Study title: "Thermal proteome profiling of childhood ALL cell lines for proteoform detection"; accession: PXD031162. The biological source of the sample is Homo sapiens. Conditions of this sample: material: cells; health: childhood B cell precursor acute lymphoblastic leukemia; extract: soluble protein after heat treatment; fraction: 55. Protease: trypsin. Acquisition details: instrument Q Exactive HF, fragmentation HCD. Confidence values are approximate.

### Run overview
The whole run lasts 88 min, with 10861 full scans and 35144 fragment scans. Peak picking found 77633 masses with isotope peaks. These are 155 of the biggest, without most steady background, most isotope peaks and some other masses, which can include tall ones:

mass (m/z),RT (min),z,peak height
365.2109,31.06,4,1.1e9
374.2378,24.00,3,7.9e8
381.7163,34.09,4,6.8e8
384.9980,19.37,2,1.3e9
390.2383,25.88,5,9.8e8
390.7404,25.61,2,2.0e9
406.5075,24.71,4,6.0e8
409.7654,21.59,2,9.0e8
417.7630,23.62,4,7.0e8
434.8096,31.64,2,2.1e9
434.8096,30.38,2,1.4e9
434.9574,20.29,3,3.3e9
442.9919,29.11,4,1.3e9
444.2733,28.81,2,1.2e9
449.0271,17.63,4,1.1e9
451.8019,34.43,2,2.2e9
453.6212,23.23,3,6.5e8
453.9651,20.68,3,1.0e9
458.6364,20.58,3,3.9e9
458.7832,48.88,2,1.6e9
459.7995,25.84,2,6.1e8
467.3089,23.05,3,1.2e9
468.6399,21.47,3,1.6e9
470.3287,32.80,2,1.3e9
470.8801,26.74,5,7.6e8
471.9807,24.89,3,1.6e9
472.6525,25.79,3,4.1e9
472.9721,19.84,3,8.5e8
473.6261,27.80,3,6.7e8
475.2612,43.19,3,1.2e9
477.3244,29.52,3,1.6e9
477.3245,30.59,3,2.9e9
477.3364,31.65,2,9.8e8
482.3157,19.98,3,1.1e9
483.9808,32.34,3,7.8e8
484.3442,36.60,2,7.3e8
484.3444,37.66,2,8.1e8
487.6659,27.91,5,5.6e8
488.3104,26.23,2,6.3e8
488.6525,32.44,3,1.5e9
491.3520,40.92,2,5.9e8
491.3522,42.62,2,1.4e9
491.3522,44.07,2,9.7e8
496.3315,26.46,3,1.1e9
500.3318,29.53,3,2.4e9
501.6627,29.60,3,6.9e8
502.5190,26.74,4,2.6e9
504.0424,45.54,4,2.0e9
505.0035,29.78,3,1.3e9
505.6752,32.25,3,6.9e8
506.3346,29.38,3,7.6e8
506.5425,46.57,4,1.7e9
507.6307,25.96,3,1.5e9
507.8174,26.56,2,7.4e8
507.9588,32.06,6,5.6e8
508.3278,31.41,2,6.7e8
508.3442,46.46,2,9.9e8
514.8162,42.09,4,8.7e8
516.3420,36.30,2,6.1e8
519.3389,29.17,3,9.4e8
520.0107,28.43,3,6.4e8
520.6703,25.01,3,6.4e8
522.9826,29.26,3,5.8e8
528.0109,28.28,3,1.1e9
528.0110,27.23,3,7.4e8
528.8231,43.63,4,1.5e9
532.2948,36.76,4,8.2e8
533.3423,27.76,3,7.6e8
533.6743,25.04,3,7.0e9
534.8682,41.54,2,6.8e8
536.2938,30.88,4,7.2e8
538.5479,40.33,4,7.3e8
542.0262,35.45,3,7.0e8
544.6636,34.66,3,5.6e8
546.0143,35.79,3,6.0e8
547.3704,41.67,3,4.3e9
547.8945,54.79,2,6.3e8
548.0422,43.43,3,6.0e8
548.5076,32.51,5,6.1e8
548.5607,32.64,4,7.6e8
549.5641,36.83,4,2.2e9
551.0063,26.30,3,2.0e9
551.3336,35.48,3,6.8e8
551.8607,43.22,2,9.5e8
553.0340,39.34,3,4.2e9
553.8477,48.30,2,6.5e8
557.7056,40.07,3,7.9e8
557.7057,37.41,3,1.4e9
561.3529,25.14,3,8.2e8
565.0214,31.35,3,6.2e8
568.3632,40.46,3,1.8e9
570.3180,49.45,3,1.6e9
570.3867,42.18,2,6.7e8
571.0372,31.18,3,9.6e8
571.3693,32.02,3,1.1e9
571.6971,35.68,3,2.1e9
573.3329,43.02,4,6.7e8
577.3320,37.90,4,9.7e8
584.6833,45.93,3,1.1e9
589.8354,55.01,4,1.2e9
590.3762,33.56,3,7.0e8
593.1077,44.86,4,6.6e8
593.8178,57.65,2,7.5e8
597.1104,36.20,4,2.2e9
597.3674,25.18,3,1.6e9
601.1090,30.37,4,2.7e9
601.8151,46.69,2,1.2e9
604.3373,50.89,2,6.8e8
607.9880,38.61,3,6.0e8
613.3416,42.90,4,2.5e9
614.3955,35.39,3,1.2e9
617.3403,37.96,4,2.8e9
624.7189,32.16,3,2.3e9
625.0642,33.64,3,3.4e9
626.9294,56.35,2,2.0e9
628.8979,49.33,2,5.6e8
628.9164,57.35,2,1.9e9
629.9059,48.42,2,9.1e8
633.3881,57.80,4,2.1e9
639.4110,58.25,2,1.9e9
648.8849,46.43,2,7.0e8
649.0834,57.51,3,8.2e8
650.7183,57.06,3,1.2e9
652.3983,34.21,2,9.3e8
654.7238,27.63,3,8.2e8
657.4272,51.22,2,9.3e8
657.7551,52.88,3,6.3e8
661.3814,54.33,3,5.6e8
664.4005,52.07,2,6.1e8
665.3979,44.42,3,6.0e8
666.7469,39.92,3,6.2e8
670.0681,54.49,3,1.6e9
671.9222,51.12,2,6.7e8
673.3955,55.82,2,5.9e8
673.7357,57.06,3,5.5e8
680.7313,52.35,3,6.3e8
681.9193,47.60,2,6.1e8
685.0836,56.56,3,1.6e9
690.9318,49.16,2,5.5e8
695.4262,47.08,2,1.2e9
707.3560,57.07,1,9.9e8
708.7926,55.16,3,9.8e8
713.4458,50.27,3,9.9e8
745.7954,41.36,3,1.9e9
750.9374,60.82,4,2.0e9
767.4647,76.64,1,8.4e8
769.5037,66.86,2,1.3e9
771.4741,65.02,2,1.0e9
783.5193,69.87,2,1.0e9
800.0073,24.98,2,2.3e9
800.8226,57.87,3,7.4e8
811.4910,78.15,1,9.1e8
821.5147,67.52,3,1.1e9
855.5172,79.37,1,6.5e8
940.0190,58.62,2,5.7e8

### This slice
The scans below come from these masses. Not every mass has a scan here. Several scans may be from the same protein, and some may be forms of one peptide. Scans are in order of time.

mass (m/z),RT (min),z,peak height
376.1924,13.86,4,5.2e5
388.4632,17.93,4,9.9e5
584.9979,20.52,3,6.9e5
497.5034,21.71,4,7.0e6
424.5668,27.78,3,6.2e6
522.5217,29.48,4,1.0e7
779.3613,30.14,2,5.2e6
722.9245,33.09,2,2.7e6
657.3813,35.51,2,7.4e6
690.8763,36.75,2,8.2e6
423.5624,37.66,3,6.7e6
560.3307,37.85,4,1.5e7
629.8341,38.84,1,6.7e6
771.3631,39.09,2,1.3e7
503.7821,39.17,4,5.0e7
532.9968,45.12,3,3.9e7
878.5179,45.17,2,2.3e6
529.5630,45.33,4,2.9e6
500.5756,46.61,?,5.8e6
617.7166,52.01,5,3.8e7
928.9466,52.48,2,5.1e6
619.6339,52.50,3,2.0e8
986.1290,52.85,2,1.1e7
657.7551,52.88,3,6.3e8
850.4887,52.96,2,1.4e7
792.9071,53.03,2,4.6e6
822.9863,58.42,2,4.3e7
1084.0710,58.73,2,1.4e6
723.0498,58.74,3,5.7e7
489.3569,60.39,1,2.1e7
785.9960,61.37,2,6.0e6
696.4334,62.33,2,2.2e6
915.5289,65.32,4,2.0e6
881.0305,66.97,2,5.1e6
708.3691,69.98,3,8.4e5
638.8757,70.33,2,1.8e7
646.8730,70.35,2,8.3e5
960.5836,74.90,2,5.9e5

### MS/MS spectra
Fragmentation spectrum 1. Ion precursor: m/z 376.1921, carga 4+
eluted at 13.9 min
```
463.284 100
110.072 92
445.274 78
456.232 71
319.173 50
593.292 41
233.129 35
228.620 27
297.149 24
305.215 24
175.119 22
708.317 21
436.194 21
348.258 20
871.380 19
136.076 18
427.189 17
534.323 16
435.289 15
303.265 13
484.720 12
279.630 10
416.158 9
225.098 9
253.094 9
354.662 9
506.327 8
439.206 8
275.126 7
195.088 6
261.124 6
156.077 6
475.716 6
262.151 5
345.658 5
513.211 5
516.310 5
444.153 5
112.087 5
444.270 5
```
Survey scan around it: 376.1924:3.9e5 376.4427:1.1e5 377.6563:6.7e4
Potential peptides: {"(tmtpro)-ASAPYN(deam)HHGSR": "99%"}
Peaks accounted for: 463.284 [b(2)], 110.072 [H immonium], 445.274 [b(2)-H2O], 456.232 [y(4)], 319.173 [y(3)], 593.292 [y(5)], 233.129 [int PY-CO], 228.620 [y(4)++], 297.149 [y(5)++], 305.215 [cleaved tag], 175.119 [y(1)], 708.317 [y(6)], 436.194 [y(7)++], 348.258 [a(1)], 871.380 [y(7)], 136.076 [Y immonium], 427.189 [y(7)-H2O++], 534.323 [b(3)], 435.289 [a(2)], 484.720 [y(8)++], 416.158 [int YN(deam)H], 225.098 [int N(deam)H-CO], 253.094 [int N(deam)H], 354.662 [y(6)++], 506.327 [a(3)], 439.206 [y(4)-NH3], 275.126 [int HH], 195.088 [int HG], 261.124 [int PY], 475.716 [y(8)-H2O++], 262.151 [y(2)], 345.658 [y(6)-H2O++], 513.211 [int PYN(deam)H], 516.310 [b(3)-H2O], 112.087 [R-NH3 immonium]

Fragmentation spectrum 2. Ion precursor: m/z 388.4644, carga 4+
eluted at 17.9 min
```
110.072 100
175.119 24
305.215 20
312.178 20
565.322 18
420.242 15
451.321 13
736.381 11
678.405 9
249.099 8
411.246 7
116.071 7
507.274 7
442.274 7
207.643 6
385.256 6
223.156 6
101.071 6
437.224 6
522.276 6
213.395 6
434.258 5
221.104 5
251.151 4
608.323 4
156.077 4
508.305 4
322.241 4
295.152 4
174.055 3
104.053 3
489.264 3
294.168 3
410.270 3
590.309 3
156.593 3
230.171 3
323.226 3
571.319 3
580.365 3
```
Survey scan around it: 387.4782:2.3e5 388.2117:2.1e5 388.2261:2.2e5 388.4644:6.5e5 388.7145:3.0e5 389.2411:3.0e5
Potential peptides: {"(tmtpro)-N(deam)STQHLGPVHR": "99%"}
Peaks accounted for: 110.072 [H immonium], 175.119 [y(1)], 305.215 [cleaved tag], 312.178 [y(2)], 565.322 [y(5)], 420.242 [b(1)], 736.381 [b(4)], 678.405 [y(6)], 411.246 [y(3)], 507.274 [b(2)], 223.156 [int HL-CO], 101.071 [Q immonium], 437.224 [b(5)++], 522.276 [b(7)++], 251.151 [int HL], 608.323 [b(3)], 508.305 [y(4)], 295.152 [y(2)-NH3], 489.264 [b(2)-H2O], 294.168 [y(2)-H2O], 590.309 [b(3)-H2O], 156.593 [y(2)++]

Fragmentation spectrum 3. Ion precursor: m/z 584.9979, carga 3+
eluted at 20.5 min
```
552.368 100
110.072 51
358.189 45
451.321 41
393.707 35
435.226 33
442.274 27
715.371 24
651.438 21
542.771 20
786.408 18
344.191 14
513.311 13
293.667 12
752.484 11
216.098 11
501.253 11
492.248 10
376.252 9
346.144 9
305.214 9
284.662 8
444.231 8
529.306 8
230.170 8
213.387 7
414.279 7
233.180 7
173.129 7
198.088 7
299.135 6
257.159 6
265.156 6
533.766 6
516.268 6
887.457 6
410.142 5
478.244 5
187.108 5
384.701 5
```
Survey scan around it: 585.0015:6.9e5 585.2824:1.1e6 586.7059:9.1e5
Potential peptides: {"(tmtpro)-HSGEATNTVTK(tmtpro)": "99%"}
Peaks accounted for: 552.368 [y(2)], 110.072 [H immonium], 358.189 [b(4)++], 451.321 [y(1)], 393.707 [b(5)++], 435.226 [b(6)-H2O++], 442.274 [b(1)], 715.371 [b(4)], 651.438 [y(3)], 542.771 [b(8)-H2O++], 786.408 [b(5)], 293.667 [b(3)++], 752.484 [y(4)], 216.098 [int TN], 501.253 [b(7)++], 492.248 [b(7)-H2O++], 305.214 [cleaved tag], 284.662 [b(3)-H2O++], 444.231 [b(6)++], 529.306 [b(2)], 414.279 [a(1)], 198.088 [int TN-H2O], 265.156 [b(2)++], 887.457 [b(6)], 384.701 [b(5)-H2O++]

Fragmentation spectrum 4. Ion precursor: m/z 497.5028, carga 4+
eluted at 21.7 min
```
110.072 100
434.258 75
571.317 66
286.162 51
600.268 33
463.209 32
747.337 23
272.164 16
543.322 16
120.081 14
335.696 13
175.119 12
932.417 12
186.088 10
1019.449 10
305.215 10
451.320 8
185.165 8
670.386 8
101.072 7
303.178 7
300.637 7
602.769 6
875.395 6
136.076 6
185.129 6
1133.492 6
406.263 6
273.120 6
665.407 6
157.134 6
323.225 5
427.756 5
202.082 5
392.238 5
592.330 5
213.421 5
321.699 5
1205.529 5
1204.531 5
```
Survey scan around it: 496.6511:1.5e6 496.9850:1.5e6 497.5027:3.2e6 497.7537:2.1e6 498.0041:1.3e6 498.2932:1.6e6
Potential peptides: {"(tmtpro)-EHVIANSGQFHC(cam)QR": "99%"}
Peaks accounted for: 110.072 [H immonium], 434.258 [b(1)], 571.317 [b(2)], 286.162 [b(2)++], 600.268 [y(4)], 463.209 [y(3)], 747.337 [y(5)], 543.322 [a(2)], 120.081 [F immonium], 335.696 [b(3)++], 175.119 [y(1)], 932.417 [y(7)], 186.088 [int AN], 1019.449 [y(8)], 305.215 [cleaved tag], 670.386 [b(3)], 101.072 [Q immonium], 303.178 [y(2)], 300.637 [y(4)++], 602.769 [y(10)++], 875.395 [y(6)], 185.129 [int IA], 1133.492 [y(9)], 406.263 [a(1)], 273.120 [int ANS], 157.134 [int IA-CO], 427.756 [b(5)++], 202.082 [int NS], 392.238 [b(4)++], 1205.529 [y(10) iso1], 1204.531 [y(10)]

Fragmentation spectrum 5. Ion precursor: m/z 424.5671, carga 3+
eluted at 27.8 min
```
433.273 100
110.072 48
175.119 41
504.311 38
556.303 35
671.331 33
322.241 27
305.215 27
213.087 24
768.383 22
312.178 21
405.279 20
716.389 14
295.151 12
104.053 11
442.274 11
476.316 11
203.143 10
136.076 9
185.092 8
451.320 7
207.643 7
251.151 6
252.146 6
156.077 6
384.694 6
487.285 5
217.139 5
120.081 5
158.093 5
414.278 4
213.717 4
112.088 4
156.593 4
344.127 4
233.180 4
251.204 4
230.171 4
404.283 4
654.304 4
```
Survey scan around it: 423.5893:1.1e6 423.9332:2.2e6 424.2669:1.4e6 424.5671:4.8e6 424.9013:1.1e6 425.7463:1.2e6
Potential peptides: {"(tmtpro)-QAPDMLHR": "99%"}
Peaks accounted for: 433.273 [b(1)], 110.072 [H immonium], 175.119 [y(1)], 504.311 [b(2)], 556.303 [y(4)], 671.331 [y(5)], 305.215 [cleaved tag], 213.087 [int PD], 768.383 [y(6)], 312.178 [y(2)], 405.279 [a(1)], 716.389 [b(4)], 295.151 [y(2)-NH3], 104.053 [M immonium], 476.316 [a(2)], 185.092 [int PD-CO], 251.151 [int LH], 384.694 [y(6)++], 487.285 [b(2)-NH3], 158.093 [y(1)-NH3], 112.088 [R-NH3 immonium], 156.593 [y(2)++], 344.127 [int PDM], 654.304 [y(5)-NH3]

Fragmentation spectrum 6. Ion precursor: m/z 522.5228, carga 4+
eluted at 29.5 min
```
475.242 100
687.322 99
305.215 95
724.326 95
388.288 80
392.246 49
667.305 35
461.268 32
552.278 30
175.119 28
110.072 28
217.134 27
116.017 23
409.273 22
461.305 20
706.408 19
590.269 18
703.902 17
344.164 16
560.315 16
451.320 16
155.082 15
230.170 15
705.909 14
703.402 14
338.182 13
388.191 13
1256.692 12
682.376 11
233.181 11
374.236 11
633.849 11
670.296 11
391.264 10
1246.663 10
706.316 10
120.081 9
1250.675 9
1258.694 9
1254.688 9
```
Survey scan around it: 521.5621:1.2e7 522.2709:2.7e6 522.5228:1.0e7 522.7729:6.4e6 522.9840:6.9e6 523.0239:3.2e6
Potential peptides: {"(tmtpro)-SC(cam)DGPFK(tmtpro)PDHYR": "99%"}
Peaks accounted for: 475.242 [y(3)], 687.322 [y(5)], 305.215 [cleaved tag], 724.326 [b(4)], 392.246 [b(1)], 667.305 [b(3)], 552.278 [b(2)], 175.119 [y(1)], 110.072 [H immonium], 590.269 [y(4)], 344.164 [y(5)++], 560.315 [y(6)++], 155.082 [int GP], 338.182 [y(2)], 682.376 [y(8)++], 633.849 [y(7)++], 670.296 [y(5)-NH3], 706.316 [b(4)-H2O], 120.081 [F immonium]

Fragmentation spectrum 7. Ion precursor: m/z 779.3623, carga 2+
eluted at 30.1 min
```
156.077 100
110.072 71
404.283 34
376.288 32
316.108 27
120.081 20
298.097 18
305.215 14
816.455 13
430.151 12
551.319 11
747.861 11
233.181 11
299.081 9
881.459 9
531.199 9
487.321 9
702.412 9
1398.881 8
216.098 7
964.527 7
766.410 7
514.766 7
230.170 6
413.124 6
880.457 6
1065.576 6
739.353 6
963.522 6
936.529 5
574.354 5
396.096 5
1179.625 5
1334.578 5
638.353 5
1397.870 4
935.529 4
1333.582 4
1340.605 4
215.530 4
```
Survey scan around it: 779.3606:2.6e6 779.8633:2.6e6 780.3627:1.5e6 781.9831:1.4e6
Potential peptides: {"(tmtpro)-VM(ox)SQNFTNC(cam)H": "99%"}
Peaks accounted for: 156.077 [y(1)], 110.072 [H immonium], 404.283 [b(1)], 376.288 [a(1)], 316.108 [y(2)], 120.081 [F immonium], 298.097 [y(2)-H2O], 305.215 [cleaved tag], 816.455 [b(5)-CH4SO], 430.151 [y(3)], 551.319 [b(2)], 531.199 [y(4)], 487.321 [b(2)-CH4SO], 702.412 [b(4)-CH4SO], 216.098 [int SQ], 766.410 [b(4)], 413.124 [y(3)-NH3], 880.457 [b(5)], 963.522 [b(6)-CH4SO], 574.354 [b(3)-CH4SO], 638.353 [b(3)]

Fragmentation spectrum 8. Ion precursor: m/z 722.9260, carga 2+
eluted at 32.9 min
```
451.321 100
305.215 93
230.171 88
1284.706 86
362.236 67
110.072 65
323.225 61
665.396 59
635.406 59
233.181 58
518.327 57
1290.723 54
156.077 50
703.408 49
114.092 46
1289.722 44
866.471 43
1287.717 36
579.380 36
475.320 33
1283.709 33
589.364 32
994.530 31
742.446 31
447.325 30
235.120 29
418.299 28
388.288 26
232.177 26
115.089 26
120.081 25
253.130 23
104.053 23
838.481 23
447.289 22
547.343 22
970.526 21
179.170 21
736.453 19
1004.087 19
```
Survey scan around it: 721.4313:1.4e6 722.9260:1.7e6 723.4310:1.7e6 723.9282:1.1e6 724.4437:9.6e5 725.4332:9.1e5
Potential peptides: {"(tmtpro)-GINNYQK(tmtpro)": "99%"}
Peaks accounted for: 451.321 [y(1)], 305.215 [cleaved tag], 362.236 [b(1)], 703.408 [b(4)], 866.471 [b(5)], 579.380 [y(2)], 475.320 [b(2)], 589.364 [b(3)], 994.530 [b(6)], 742.446 [y(3)], 447.325 [a(2)], 838.481 [y(4)-H2O], 970.526 [y(5)]

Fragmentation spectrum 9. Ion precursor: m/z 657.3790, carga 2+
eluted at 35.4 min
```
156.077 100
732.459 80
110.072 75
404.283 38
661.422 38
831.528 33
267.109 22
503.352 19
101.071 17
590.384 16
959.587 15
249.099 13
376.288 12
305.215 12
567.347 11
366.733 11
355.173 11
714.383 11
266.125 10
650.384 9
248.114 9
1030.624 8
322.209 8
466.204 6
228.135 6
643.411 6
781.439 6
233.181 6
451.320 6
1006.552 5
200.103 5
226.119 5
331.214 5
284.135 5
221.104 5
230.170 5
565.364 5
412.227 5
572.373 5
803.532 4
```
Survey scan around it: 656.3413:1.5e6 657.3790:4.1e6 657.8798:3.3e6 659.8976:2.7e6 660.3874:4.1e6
Potential peptides: {"(tmtpro)-VVSAAVQAQH": "99%"}
Peaks accounted for: 156.077 [y(1)], 732.459 [b(5)], 110.072 [H immonium], 404.283 [b(1)], 661.422 [b(4)], 831.528 [b(6)], 267.109 [y(2)-NH3], 503.352 [b(2)], 101.071 [Q immonium], 590.384 [b(3)], 959.587 [b(7)], 376.288 [a(1)], 305.215 [cleaved tag], 355.173 [y(3)], 266.125 [y(2)-H2O], 1030.624 [b(8)], 466.204 [y(4)-NH3], 228.135 [int VQ], 643.411 [b(4)-H2O], 200.103 [int QA], 284.135 [y(2)], 572.373 [b(3)-H2O], 803.532 [a(6)]

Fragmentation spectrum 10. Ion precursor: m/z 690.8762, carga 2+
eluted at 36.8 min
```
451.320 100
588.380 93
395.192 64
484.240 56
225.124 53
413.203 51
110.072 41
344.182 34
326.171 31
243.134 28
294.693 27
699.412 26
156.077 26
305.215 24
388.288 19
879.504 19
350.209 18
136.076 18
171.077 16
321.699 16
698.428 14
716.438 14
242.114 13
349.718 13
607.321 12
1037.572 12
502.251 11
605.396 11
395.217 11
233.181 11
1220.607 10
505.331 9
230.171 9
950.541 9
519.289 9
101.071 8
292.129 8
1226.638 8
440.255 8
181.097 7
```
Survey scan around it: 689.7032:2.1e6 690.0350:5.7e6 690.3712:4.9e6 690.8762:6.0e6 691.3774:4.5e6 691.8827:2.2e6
Potential peptides: {"(ac)-SLTSAYQHK(tmtpro)": "99%"}
Peaks accounted for: 451.320 [y(1)], 588.380 [y(2)], 484.240 [b(5)-H2O], 225.124 [b(2)-H2O], 413.203 [b(4)-H2O], 110.072 [H immonium], 344.182 [b(3)], 326.171 [b(3)-H2O], 243.134 [b(2)], 699.412 [y(3)-NH3], 305.215 [cleaved tag], 879.504 [y(4)], 136.076 [Y immonium], 698.428 [y(3)-H2O], 716.438 [y(3)], 1037.572 [y(6)], 502.251 [b(5)], 950.541 [y(5)], 519.289 [y(6)++], 101.071 [Q immonium], 292.129 [int YQ], 440.255 [y(4)++]

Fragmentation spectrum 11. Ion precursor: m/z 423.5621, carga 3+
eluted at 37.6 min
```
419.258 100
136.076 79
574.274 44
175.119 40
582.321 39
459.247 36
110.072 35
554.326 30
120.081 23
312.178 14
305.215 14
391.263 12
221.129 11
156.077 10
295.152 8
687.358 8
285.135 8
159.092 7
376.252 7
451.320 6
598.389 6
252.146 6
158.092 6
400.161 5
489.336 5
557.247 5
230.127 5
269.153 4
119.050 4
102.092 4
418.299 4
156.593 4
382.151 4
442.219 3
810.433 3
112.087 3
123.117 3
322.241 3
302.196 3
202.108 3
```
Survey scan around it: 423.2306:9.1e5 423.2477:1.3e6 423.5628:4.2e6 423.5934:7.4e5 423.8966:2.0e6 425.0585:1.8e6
Potential peptides: {"(tmtpro)-NYLDFHR": "99%"}
Peaks accounted for: 419.258 [b(1)], 136.076 [Y immonium], 574.274 [y(4)], 175.119 [y(1)], 582.321 [b(2)], 459.247 [y(3)], 110.072 [H immonium], 554.326 [a(2)], 120.081 [F immonium], 312.178 [y(2)], 305.215 [cleaved tag], 391.263 [a(1)], 295.152 [y(2)-NH3], 687.358 [y(5)], 285.135 [int FH], 158.092 [y(1)-NH3], 400.161 [int DFH], 557.247 [y(4)-NH3], 230.127 [y(3)++], 156.593 [y(2)++], 442.219 [y(3)-NH3], 810.433 [b(4)], 112.087 [R-NH3 immonium]

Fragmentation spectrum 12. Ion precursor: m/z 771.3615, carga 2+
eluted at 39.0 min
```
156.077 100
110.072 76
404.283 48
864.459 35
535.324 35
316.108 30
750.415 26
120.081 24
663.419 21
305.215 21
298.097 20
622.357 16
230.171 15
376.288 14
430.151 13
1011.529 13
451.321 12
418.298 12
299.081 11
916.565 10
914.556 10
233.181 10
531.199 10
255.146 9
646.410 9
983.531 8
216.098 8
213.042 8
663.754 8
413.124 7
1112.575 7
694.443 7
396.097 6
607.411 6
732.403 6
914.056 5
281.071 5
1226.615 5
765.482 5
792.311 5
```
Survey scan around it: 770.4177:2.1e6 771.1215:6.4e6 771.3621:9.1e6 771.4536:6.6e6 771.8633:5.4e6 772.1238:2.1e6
Against scan 7, this peptide measures about 16.00 Da lighter. Shared peaks include scan 7's b(1), y(1), y(2), y(3) and y(4). Moved by the same mass: scan 7's b(2) to 535.324, b(3) to 622.357, b(4) to 750.415, b(5) to 864.459.
Potential peptides: {"(tmtpro)-VMSQNFTNC(cam)H": "99%"}
Peaks accounted for: 156.077 [y(1)], 110.072 [H immonium], 404.283 [b(1)], 864.459 [b(5)], 535.324 [b(2)], 316.108 [y(2)], 750.415 [b(4)], 120.081 [F immonium], 305.215 [cleaved tag], 298.097 [y(2)-H2O], 622.357 [b(3)], 376.288 [a(1)], 430.151 [y(3)], 1011.529 [b(6)], 531.199 [y(4)], 983.531 [a(6)], 216.098 [int SQ], 413.124 [y(3)-NH3], 1112.575 [b(7)], 732.403 [b(4)-H2O], 1226.615 [b(8)], 792.311 [y(6)]

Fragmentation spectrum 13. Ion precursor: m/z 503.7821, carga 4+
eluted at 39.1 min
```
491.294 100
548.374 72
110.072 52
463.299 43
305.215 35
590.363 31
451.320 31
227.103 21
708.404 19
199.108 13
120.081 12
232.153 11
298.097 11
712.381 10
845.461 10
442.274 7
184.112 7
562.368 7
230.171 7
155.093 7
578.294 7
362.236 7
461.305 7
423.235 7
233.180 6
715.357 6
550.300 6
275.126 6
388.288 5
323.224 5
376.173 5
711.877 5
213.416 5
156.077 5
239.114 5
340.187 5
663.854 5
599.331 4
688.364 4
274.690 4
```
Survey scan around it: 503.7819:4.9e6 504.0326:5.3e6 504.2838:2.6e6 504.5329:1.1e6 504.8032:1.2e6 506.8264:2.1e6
Potential peptides: {"(tmtpro)-WVPEITHHC(cam)PK(tmtpro)": "99%"}
Peaks accounted for: 491.294 [b(1)], 548.374 [y(2)], 110.072 [H immonium], 463.299 [a(1)], 305.215 [cleaved tag], 590.363 [b(2)], 451.320 [y(1)], 227.103 [int PE], 708.404 [y(3)], 199.108 [int PE-CO], 298.097 [int HC(cam)], 845.461 [y(4)], 562.368 [a(2)], 578.294 [int PEITH], 423.235 [y(4)++], 715.357 [int PEITHH], 275.126 [int HH], 376.173 [int THH], 711.877 [y(9)++], 239.114 [int TH], 340.187 [int PEI], 274.690 [y(2)++]

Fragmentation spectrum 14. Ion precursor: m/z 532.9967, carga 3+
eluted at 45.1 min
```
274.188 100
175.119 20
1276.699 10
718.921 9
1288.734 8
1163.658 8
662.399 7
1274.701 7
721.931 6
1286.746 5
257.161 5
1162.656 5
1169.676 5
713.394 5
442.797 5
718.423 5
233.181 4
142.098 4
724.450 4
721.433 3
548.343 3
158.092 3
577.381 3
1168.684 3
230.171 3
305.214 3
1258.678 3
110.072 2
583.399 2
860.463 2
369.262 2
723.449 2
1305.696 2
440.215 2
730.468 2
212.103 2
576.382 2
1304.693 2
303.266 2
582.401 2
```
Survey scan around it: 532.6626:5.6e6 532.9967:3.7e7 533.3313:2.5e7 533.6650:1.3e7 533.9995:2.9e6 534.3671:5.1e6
Potential peptides: {"(tmtpro)-K(tmtpro)FPNIDVR": "99%"}
Peaks accounted for: 274.188 [y(2)], 175.119 [y(1)], 662.399 [b(6)++], 257.161 [y(2)-NH3], 713.394 [y(6)], 442.797 [b(2)++], 548.343 [b(4)++], 158.092 [y(1)-NH3], 305.214 [cleaved tag], 860.463 [y(7)], 369.262 [b(1)++], 440.215 [int PNID], 212.103 [int PN]

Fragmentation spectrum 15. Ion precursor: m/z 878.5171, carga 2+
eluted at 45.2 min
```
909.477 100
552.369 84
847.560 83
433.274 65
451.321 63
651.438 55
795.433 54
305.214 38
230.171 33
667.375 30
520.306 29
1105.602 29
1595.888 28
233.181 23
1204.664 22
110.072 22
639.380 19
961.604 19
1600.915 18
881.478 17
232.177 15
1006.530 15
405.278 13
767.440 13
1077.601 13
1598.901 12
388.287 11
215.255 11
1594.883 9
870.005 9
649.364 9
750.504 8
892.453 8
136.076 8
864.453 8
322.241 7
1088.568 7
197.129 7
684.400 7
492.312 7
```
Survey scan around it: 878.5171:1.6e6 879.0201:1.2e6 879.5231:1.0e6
Potential peptides: {"(tmtpro)-QSFQNPVVTK(tmtpro)": "99%"}
Peaks accounted for: 909.477 [b(5)], 552.369 [y(2)], 847.560 [y(5)], 433.274 [b(1)], 451.321 [y(1)], 651.438 [y(3)], 795.433 [b(4)], 305.214 [cleaved tag], 667.375 [b(3)], 520.306 [b(2)], 1105.602 [b(7)], 1204.664 [b(8)], 639.380 [a(3)], 961.604 [y(6)], 881.478 [a(5)], 1006.530 [b(6)], 405.278 [a(1)], 767.440 [a(4)], 1077.601 [a(7)], 870.005 [parent-NH3++], 649.364 [b(3)-H2O], 750.504 [y(4)], 892.453 [b(5)-NH3], 1088.568 [b(7)-NH3], 197.129 [int PV], 492.312 [a(2)]

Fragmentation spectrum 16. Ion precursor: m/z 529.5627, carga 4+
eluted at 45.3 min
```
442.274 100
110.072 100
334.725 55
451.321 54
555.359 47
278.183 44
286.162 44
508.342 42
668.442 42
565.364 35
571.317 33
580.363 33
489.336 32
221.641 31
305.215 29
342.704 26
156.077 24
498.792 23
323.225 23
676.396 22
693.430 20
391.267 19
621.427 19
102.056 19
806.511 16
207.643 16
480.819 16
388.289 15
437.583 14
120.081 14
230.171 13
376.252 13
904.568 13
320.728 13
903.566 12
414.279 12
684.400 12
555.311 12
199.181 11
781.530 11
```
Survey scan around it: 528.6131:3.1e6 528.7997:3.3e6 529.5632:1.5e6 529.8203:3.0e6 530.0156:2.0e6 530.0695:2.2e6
Potential peptides: {"(tmtpro)-HELLSLASSNHLGK(tmtpro) with an M+1 precursor": "80%", "something else": "20%"}
Peaks accounted for: 442.274 [b(1)], 110.072 [H immonium], 451.321 [y(1)], 286.162 [b(2)++], 508.342 [y(2)], 571.317 [b(2)], 221.641 [b(1)++], 305.215 [cleaved tag], 342.704 [b(3)++], 621.427 [y(3)], 102.056 [E immonium], 414.279 [a(1)], 684.400 [b(3)], 555.311 [b(13)+++]

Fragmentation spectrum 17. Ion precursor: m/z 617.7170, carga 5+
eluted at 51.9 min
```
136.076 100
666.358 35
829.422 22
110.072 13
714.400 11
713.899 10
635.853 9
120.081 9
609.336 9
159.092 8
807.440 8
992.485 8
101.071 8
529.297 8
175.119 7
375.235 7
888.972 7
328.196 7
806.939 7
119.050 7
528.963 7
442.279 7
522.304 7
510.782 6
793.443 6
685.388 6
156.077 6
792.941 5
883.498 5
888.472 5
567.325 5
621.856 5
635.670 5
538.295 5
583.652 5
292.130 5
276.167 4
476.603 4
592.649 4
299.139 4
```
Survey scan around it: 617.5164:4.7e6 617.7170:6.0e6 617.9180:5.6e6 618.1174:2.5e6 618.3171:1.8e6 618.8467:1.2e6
Potential peptides: {"(tmtpro)-HVNIDHLHVGWYQSTYYGSFVTR with an M+1 precursor": "99%"}
Peaks accounted for: 136.076 [Y immonium], 666.358 [y(6)], 829.422 [y(7)], 110.072 [H immonium], 714.400 [b(10)++ iso1], 713.899 [b(10)++], 635.853 [b(8)++], 120.081 [F immonium], 609.336 [y(5)], 159.092 [W immonium], 807.440 [b(11)++ iso1], 992.485 [y(8)], 101.071 [Q immonium], 175.119 [y(1)], 375.235 [y(3)], 888.972 [b(12)++ iso1], 328.196 [b(3)++], 806.939 [b(11)++], 442.279 [b(1)], 522.304 [y(4)], 510.782 [b(6)++], 685.388 [b(9)++], 883.498 [b(5)], 888.472 [b(12)++], 567.325 [b(7)++], 538.295 [b(11)+++], 292.130 [int YQ], 276.167 [y(2)], 592.649 [b(12)+++]

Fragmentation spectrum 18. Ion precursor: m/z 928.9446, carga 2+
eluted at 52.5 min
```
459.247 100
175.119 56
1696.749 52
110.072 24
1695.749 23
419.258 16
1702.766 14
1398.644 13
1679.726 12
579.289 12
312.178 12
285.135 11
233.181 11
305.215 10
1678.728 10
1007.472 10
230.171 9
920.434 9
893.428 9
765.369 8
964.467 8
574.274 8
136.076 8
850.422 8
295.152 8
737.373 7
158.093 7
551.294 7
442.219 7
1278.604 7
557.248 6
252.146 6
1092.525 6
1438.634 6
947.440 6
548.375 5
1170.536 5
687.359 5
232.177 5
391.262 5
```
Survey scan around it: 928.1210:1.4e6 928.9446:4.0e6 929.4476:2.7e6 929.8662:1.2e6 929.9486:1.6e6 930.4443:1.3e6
Compared with scan 11, the neutral mass is about 588.21 Da heavier. Recurring here: that scan's b(1), y(1), y(2), y(3), y(4) and y(5). Moved by the same mass: scan 11's b(2) to 1170.536 (b(6) here), b(4) to 1398.644 (b(8) here).
Potential peptides: {"(tmtpro)-NC(cam)WQNYLDFHR": "99%"}
Peaks accounted for: 459.247 [y(3)], 175.119 [y(1)], 110.072 [H immonium], 419.258 [b(1)], 1398.644 [b(8)], 579.289 [b(2)], 312.178 [y(2)], 285.135 [int FH], 305.215 [cleaved tag], 1007.472 [b(5)], 920.434 [parent-NH3++], 893.428 [b(4)], 765.369 [b(3)], 964.467 [y(7)], 574.274 [y(4)], 136.076 [Y immonium], 850.422 [y(6)], 295.152 [y(2)-NH3], 737.373 [a(3)], 158.093 [y(1)-NH3], 551.294 [a(2)], 442.219 [y(3)-NH3], 1278.604 [y(9)], 557.248 [y(4)-NH3], 1092.525 [y(8)], 1438.634 [y(10)], 947.440 [y(7)-NH3], 1170.536 [b(6)], 687.359 [y(5)], 391.262 [a(1)]

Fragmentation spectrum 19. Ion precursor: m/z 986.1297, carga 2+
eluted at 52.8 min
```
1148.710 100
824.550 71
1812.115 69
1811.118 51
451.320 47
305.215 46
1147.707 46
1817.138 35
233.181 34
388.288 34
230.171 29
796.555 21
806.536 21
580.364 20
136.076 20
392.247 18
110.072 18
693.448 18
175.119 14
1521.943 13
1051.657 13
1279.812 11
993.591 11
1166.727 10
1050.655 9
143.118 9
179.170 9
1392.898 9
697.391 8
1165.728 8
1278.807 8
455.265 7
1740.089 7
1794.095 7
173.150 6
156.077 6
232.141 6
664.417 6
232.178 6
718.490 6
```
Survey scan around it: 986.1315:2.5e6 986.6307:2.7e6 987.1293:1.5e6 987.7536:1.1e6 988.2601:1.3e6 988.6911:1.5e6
Potential peptides: {"(tmtpro)-SK(tmtpro)PPFLLEK(tmtpro)": "99%"}
Peaks accounted for: 824.550 [b(2)], 451.320 [y(1)], 305.215 [cleaved tag], 1147.707 [y(7)], 796.555 [a(2)], 806.536 [y(4)], 580.364 [y(2)], 392.247 [b(1)], 693.448 [y(3)], 1279.812 [b(6) iso1], 1166.727 [b(5) iso1], 1050.655 [y(6)], 697.391 [int PPFLLE], 1165.728 [b(5)], 1278.807 [b(6)], 455.265 [int PPFL]

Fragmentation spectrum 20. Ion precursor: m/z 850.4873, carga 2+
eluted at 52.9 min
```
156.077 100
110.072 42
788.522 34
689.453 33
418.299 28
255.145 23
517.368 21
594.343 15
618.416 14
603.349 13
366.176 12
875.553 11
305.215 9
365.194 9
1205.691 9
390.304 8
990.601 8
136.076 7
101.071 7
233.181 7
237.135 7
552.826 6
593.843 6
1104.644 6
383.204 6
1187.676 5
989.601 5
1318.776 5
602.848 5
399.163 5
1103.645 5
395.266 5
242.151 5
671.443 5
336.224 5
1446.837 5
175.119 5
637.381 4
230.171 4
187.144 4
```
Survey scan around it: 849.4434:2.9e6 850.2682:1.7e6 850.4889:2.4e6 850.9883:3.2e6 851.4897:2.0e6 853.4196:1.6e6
Potential peptides: {"(tmtpro)-LVTAVSNNTIQVH": "99%"}
Peaks accounted for: 156.077 [y(1)], 110.072 [H immonium], 788.522 [b(5)], 689.453 [b(4)], 418.299 [b(1)], 255.145 [y(2)], 517.368 [b(2)], 618.416 [b(3)], 366.176 [y(3)-NH3], 875.553 [b(6)], 305.215 [cleaved tag], 365.194 [y(3)-H2O], 390.304 [a(1)], 101.071 [Q immonium], 237.135 [y(2)-H2O], 1104.644 [b(8) iso1], 383.204 [y(3)], 989.601 [b(7)], 1103.645 [b(8)], 242.151 [int IQ], 671.443 [b(4)-H2O]

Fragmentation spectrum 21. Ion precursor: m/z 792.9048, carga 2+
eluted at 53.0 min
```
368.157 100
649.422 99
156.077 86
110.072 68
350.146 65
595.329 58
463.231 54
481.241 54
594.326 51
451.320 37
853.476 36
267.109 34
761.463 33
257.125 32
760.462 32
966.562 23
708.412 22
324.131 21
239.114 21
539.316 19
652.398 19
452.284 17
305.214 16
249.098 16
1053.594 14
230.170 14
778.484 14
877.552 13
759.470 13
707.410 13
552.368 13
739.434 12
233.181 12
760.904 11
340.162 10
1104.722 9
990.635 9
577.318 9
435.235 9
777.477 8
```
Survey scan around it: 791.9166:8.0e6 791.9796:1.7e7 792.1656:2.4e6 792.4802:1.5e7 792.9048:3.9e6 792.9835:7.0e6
Potential peptides: {"(tmtpro)-FSISNLSM(ox)QTH": "99%"}
Peaks accounted for: 368.157 [y(3)-NH3], 156.077 [y(1)], 110.072 [H immonium], 853.476 [b(5)], 257.125 [y(2)], 966.562 [b(6)], 239.114 [y(2)-H2O], 539.316 [b(2)], 652.398 [b(3)], 452.284 [b(1)], 305.214 [cleaved tag], 1053.594 [b(7)], 739.434 [b(4)], 760.904 [parent-CH4SO++]

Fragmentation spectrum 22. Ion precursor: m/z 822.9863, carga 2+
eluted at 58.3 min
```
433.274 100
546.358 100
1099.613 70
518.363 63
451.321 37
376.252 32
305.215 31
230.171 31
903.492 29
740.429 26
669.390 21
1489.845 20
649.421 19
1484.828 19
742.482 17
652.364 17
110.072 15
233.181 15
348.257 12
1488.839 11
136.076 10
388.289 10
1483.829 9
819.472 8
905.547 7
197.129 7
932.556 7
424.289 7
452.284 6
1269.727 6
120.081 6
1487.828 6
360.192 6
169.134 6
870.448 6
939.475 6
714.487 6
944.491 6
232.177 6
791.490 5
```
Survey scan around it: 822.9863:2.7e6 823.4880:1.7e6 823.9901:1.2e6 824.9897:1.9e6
Potential peptides: {"(tmtpro)-AGIPVYAW(diox)K(tmtpro)": "90%"}
Peaks accounted for: 433.274 [b(2)], 546.358 [b(3)], 1099.613 [y(6)], 518.363 [a(3)], 451.321 [y(1)], 376.252 [b(1)], 305.215 [cleaved tag], 903.492 [y(4)], 740.429 [y(3)], 669.390 [y(2)], 742.482 [b(5)], 652.364 [y(2)-NH3], 348.257 [a(1)], 136.076 [Y immonium], 905.547 [b(6)], 197.129 [int PV], 1269.727 [y(8)], 360.192 [int PVY], 169.134 [int PV-CO], 714.487 [a(5)]

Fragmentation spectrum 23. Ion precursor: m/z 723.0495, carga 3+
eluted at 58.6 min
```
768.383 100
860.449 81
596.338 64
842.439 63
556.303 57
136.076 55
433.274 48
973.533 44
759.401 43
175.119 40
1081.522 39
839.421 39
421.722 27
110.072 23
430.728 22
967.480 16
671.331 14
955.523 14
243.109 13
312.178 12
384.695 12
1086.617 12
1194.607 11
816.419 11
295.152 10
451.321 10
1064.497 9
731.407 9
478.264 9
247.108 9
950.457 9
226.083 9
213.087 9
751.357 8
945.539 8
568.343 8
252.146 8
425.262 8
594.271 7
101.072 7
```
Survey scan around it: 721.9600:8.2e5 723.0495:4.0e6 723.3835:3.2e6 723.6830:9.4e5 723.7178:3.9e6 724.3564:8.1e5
Relative to scan 5, the neutral mass is about 895.45 Da heavier. The peaks in common include scan 5's b(1), y(1), y(2), y(4), y(5), y(6) and y(6)++.
Potential peptides: {"(tmtpro)-QYYTLLNQAPDMLHR": "99%"}
Peaks accounted for: 768.383 [y(6)], 860.449 [b(4)], 596.338 [b(2)], 842.439 [b(4)-H2O], 556.303 [y(4)], 136.076 [Y immonium], 433.274 [b(1)], 973.533 [b(5)], 759.401 [b(3)], 175.119 [y(1)], 1081.522 [y(9)], 839.421 [y(7)], 110.072 [H immonium], 967.480 [y(8)], 671.331 [y(5)], 955.523 [b(5)-H2O], 243.109 [int NQ], 312.178 [y(2)], 384.695 [y(6)++], 1086.617 [b(6)], 1194.607 [y(10)], 295.152 [y(2)-NH3], 1064.497 [y(9)-NH3], 731.407 [a(3)], 950.457 [y(8)-NH3], 213.087 [int PD], 751.357 [y(6)-NH3], 945.539 [a(5)], 568.343 [a(2)], 425.262 [y(3)], 594.271 [int PDMLH], 101.072 [Q immonium]

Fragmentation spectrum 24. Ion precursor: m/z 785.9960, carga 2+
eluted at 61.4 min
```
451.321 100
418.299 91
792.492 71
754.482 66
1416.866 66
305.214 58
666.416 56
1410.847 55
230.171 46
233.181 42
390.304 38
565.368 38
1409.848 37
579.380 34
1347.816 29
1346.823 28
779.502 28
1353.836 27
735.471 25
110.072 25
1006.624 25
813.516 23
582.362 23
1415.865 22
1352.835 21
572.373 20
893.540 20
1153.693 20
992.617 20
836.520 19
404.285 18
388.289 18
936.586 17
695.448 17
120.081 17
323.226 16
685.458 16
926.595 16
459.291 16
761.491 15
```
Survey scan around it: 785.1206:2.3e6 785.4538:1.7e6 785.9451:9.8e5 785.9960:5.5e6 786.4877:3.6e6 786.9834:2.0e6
Potential peptides: {"(tmtpro)-LFTIGGVQK(tmtpro)": "99%"}
Peaks accounted for: 451.321 [y(1)], 418.299 [b(1)], 792.492 [y(5)], 305.214 [cleaved tag], 666.416 [b(3)], 390.304 [a(1)], 565.368 [b(2)], 579.380 [y(2)], 779.502 [b(4)], 735.471 [y(4)], 1006.624 [y(7)], 893.540 [b(6)], 1153.693 [y(8)], 992.617 [b(7)], 836.520 [b(5)], 120.081 [F immonium], 761.491 [b(4)-H2O]

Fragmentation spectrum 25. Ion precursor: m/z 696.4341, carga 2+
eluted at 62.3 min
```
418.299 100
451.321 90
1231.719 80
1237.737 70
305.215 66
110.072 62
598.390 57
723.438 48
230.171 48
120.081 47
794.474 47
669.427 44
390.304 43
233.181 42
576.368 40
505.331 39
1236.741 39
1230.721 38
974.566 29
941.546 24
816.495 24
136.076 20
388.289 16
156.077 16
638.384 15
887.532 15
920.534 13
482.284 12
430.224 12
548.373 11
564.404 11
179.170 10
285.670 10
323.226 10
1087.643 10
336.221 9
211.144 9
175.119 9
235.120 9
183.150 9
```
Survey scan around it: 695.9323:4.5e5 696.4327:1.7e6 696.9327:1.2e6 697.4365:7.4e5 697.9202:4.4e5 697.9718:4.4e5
Potential peptides: {"(tmtpro)-LSAFAFK(tmtpro)": "99%"}
Peaks accounted for: 418.299 [b(1)], 451.321 [y(1)], 305.215 [cleaved tag], 598.390 [y(2)], 723.438 [b(4)], 120.081 [F immonium], 794.474 [b(5)], 669.427 [y(3)], 390.304 [a(1)], 576.368 [b(3)], 505.331 [b(2)], 974.566 [y(6)], 941.546 [b(6)], 816.495 [y(4)], 887.532 [y(5)], 548.373 [a(3)]

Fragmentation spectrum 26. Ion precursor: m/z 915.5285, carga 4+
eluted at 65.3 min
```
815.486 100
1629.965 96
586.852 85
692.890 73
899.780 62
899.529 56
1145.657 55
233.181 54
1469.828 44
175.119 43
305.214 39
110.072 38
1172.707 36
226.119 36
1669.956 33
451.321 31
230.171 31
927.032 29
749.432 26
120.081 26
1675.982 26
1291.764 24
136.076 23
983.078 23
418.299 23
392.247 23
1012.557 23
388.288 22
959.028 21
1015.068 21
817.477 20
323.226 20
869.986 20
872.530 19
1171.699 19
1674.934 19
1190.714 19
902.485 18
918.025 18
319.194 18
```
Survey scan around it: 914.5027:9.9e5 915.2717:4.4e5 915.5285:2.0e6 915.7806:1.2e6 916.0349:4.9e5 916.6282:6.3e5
Potential peptides: {"(tmtpro)-SNFSK(tmtpro)PDLM(ox)ASLLPQLTGAENVLK(tmtpro)R with an M+1 precursor": "90%"}
Peaks accounted for: 815.486 [y(12)++], 1629.965 [y(12)], 586.852 [b(5)++], 692.890 [b(7)++], 175.119 [y(1)], 305.214 [cleaved tag], 226.119 [int PQ], 749.432 [b(8)++], 120.081 [F immonium], 1291.764 [y(9)], 392.247 [b(1)], 1015.068 [b(13)++], 1190.714 [y(8)]

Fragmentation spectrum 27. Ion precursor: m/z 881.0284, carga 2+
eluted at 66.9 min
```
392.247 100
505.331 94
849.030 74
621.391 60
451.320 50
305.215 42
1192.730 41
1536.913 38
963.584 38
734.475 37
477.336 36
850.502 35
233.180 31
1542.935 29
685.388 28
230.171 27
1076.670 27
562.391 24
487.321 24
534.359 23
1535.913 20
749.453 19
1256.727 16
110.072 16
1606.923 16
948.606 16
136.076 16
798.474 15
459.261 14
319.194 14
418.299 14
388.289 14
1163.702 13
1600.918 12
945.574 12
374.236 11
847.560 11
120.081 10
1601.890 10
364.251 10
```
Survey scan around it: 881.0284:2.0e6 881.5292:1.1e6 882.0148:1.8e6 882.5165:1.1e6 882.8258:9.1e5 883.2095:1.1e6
Potential peptides: {"(tmtpro)-SLPFTIISM(ox)K(tmtpro)": "99%"}
Peaks accounted for: 392.247 [b(1)], 505.331 [b(2)], 849.030 [parent-CH4SO++], 621.391 [y(3)-CH4SO], 451.320 [y(1)], 305.215 [cleaved tag], 1192.730 [y(8)-CH4SO], 963.584 [b(6)], 734.475 [y(4)-CH4SO], 477.336 [a(2)], 850.502 [b(5)], 685.388 [y(3)], 1076.670 [b(7)], 487.321 [b(2)-H2O], 534.359 [y(2)-CH4SO], 749.453 [b(4)], 1256.727 [y(8)], 948.606 [y(6)-CH4SO], 798.474 [y(4)], 459.261 [int LPFT], 1163.702 [b(8)], 945.574 [b(6)-H2O], 847.560 [y(5)-CH4SO], 120.081 [F immonium], 364.251 [a(1)]

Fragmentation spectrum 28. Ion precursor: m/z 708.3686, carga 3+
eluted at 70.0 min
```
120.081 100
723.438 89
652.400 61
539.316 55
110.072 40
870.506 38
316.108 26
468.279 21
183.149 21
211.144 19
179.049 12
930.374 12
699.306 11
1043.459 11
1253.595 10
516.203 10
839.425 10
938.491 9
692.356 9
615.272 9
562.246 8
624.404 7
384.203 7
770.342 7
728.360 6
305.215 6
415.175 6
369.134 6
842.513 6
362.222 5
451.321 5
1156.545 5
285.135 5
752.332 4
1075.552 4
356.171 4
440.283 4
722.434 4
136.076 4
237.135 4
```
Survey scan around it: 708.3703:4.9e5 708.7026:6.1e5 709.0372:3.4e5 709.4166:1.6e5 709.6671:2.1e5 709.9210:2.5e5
Potential peptides: {"(tmtpro)-YAIAFPLIC(cam)AHFVHC(cam)": "99%"}
Peaks accounted for: 120.081 [F immonium], 723.438 [b(4)], 652.400 [b(3)], 539.316 [b(2)], 110.072 [H immonium], 870.506 [b(5)], 316.108 [y(2)], 468.279 [b(1)], 183.149 [int PL-CO], 211.144 [int PL], 179.049 [y(1)], 930.374 [y(7)], 699.306 [y(5)], 1043.459 [y(8)], 1253.595 [y(10)], 516.203 [int C(cam)AHF], 692.356 [int PLIC(cam)AH], 562.246 [y(4)], 624.404 [a(3)], 384.203 [int HFV], 770.342 [y(6)], 305.215 [cleaved tag], 415.175 [y(3)], 369.134 [int C(cam)AH], 842.513 [a(5)], 1156.545 [y(9)], 285.135 [int HF], 356.171 [int AHF], 440.283 [a(1)], 136.076 [Y immonium], 237.135 [int VH]

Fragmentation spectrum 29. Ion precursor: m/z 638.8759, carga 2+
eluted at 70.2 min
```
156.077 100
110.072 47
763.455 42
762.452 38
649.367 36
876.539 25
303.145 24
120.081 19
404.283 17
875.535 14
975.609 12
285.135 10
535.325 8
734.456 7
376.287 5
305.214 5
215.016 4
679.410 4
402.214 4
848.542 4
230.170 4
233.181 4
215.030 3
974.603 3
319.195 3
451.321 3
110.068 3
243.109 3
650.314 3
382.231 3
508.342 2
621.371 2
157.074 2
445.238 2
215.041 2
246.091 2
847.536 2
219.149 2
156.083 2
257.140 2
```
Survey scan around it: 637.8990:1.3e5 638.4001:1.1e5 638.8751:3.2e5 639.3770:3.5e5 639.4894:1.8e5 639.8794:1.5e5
Potential peptides: {"(tmtpro)-VMNLIVFH": "99%"}
Peaks accounted for: 156.077 [y(1)], 110.072 [H immonium], 762.452 [b(4)], 649.367 [b(3)], 303.145 [y(2)], 120.081 [F immonium], 404.283 [b(1)], 875.535 [b(5)], 285.135 [y(2)-H2O], 535.325 [b(2)], 734.456 [a(4)], 376.287 [a(1)], 305.214 [cleaved tag], 402.214 [y(3)], 974.603 [b(6)], 621.371 [a(3)], 246.091 [int MN], 847.536 [a(5)]

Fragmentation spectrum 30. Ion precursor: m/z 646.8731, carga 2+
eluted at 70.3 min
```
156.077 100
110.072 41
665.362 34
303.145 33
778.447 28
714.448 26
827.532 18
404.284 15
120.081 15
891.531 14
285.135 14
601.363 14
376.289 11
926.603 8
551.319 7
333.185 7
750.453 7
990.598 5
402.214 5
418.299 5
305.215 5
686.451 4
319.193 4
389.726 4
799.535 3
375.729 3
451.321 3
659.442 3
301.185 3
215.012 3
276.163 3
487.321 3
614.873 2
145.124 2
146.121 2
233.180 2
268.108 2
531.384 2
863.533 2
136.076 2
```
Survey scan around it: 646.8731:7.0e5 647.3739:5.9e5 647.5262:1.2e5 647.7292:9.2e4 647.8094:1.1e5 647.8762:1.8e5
Compared with scan 29, this peptide measures about 15.99 Da heavier. Shared peaks include scan 29's b(1), y(1), y(2) and y(3). Shifted by that mass: scan 29's b(2) to 551.319, b(3) to 665.362, b(4) to 778.447, b(5) to 891.531, b(6) to 990.598.
Potential peptides: {"(tmtpro)-VM(ox)NLIVFH": "99%"}
Peaks accounted for: 156.077 [y(1)], 110.072 [H immonium], 665.362 [b(3)], 303.145 [y(2)], 778.447 [b(4)], 714.448 [b(4)-CH4SO], 827.532 [b(5)-CH4SO], 404.284 [b(1)], 120.081 [F immonium], 891.531 [b(5)], 285.135 [y(2)-H2O], 601.363 [b(3)-CH4SO], 376.289 [a(1)], 926.603 [b(6)-CH4SO], 551.319 [b(2)], 750.453 [a(4)], 990.598 [b(6)], 402.214 [y(3)], 305.215 [cleaved tag], 487.321 [b(2)-CH4SO], 614.873 [parent-CH4SO++], 863.533 [a(5)]

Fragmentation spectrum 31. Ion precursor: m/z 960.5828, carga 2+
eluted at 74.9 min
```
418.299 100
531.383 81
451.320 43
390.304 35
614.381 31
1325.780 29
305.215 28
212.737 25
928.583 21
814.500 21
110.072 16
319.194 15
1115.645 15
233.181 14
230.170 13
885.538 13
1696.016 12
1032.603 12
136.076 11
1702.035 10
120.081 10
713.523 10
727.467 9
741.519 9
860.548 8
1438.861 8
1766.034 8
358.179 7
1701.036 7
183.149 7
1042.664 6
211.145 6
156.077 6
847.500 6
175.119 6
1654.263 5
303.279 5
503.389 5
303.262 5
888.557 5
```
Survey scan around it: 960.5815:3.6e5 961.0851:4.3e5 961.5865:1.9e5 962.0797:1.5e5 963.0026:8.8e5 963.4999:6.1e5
Potential peptides: {"(tmtpro)-ILPIM(ox)FASLYK(tmtpro)": "99%"}
Peaks accounted for: 418.299 [b(1)], 531.383 [b(2)], 451.320 [y(1)], 390.304 [a(1)], 614.381 [y(2)], 1325.780 [y(9)-CH4SO], 305.215 [cleaved tag], 928.583 [parent-CH4SO++], 814.500 [y(4)], 1115.645 [y(7)-CH4SO], 885.538 [y(5)], 1032.603 [y(6)], 136.076 [Y immonium], 120.081 [F immonium], 713.523 [a(4)], 727.467 [y(3)], 741.519 [b(4)], 1438.861 [y(10)-CH4SO], 358.179 [int PIM(ox)], 183.149 [int LP-CO], 1042.664 [b(7)-CH4SO], 211.145 [int LP], 503.389 [a(2)], 888.557 [b(5)]

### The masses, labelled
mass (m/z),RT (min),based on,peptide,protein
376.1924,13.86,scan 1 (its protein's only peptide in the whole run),(tmtpro)-ASAPYN(deam)HHGSR,CPSF7 (rests on one peptide)
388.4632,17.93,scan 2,(tmtpro)-N(deam)STQHLGPVHR,NCKAP1L
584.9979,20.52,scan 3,(tmtpro)-HSGEATNTVTK(tmtpro),CNOT1
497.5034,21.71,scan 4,(tmtpro)-EHVIANSGQFHC(cam)QR,NCKAP1L
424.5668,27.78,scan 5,(tmtpro)-QAPDMLHR,G3BP1
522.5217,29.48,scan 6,(tmtpro)-SC(cam)DGPFK(tmtpro)PDHYR,AHCY
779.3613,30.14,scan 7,(tmtpro)-VM(ox)SQNFTNC(cam)H,G3BP1
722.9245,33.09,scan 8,(tmtpro)-GINNYQK(tmtpro),RNF113A
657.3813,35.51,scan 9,(tmtpro)-VVSAAVQAQH,RAB3GAP2
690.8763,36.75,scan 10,(ac)-SLTSAYQHK(tmtpro),NCKAP1L
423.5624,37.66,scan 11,(tmtpro)-NYLDFHR,COX6B1
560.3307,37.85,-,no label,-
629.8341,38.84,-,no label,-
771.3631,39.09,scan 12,(tmtpro)-VMSQNFTNC(cam)H,G3BP1
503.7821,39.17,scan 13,(tmtpro)-WVPEITHHC(cam)PK(tmtpro),CDC42
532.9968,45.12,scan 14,(tmtpro)-K(tmtpro)FPNIDVR,NCKAP1L
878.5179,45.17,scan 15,(tmtpro)-QSFQNPVVTK(tmtpro),RNF113A
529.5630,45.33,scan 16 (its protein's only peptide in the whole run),(tmtpro)-HELLSLASSNHLGK(tmtpro) with an M+1 precursor (uncertain),"EIF3H, if the peptide is right (rests on one peptide)"
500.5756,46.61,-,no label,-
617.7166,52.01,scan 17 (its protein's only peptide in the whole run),(tmtpro)-HVNIDHLHVGWYQSTYYGSFVTR with an M+1 precursor,EIF3H (rests on one peptide)
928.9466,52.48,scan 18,(tmtpro)-NC(cam)WQNYLDFHR,COX6B1
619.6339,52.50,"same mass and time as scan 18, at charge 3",(tmtpro)-NC(cam)WQNYLDFHR,COX6B1
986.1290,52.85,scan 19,(tmtpro)-SK(tmtpro)PPFLLEK(tmtpro),NCKAP1L
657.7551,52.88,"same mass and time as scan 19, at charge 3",(tmtpro)-SK(tmtpro)PPFLLEK(tmtpro),NCKAP1L
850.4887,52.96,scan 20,(tmtpro)-LVTAVSNNTIQVH,WDHD1
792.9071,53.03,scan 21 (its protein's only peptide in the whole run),(tmtpro)-FSISNLSM(ox)QTH,BIRC2 (rests on one peptide)
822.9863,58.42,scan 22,(tmtpro)-AGIPVYAW(diox)K(tmtpro),AHCY
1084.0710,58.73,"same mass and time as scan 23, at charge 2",(tmtpro)-QYYTLLNQAPDMLHR,G3BP1
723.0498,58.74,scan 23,(tmtpro)-QYYTLLNQAPDMLHR,G3BP1
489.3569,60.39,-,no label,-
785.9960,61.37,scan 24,(tmtpro)-LFTIGGVQK(tmtpro),WDHD1
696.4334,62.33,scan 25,(tmtpro)-LSAFAFK(tmtpro),WDHD1
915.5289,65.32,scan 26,(tmtpro)-SNFSK(tmtpro)PDLM(ox)ASLLPQLTGAENVLK(tmtpro)R with an M+1 precursor,NCKAP1L
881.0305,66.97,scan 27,(tmtpro)-SLPFTIISM(ox)K(tmtpro),DNTT
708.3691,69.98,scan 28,(tmtpro)-YAIAFPLIC(cam)AHFVHC(cam),NCKAP1L
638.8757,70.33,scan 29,(tmtpro)-VMNLIVFH,NCKAP1L
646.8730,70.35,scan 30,(tmtpro)-VM(ox)NLIVFH,NCKAP1L
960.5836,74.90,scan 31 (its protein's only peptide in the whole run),(tmtpro)-ILPIM(ox)FASLYK(tmtpro),PPP2R5A (rests on one peptide)

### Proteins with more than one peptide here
- Scans 2, 4, 10, 14, 19, 26, 28, 29 and 30: 8 peptides of Nck-associated protein 1-like (NCKAP1L, P55160). These scans cover residues 2-10, 41-49, 61-79, 327-340, 514-521, 564-578 and 883-907 of its 1127 residues.
- Scans 5, 7, 12 and 23: 3 peptides of Ras GTPase-activating protein-binding protein 1 (G3BP1, Q13283). These scans cover residues 18-32 and 65-74 of its 466 residues.
- Scans 6 and 22: 2 peptides of Adenosylhomocysteinase (AHCY, P23526). These scans cover residues 95-103 and 420-431 of its 432 residues.
- Scans 8 and 15: 2 peptides of E3 ubiquitin-protein ligase RNF113A (RNF113A, O15541). These scans cover residues 155-161 and 267-276 of its 343 residues.
- Scans 11 and 18: 2 peptides of Cytochrome c oxidase subunit 6B1 (COX6B1, P14854). These scans cover residues 29-39 of its 86 residues.
- Scans 20, 24 and 25: 3 peptides of WD repeat and HMG-box DNA-binding protein 1 (WDHD1, O75717). These scans cover residues 67-79, 556-564 and 1121-1127 of its 1129 residues.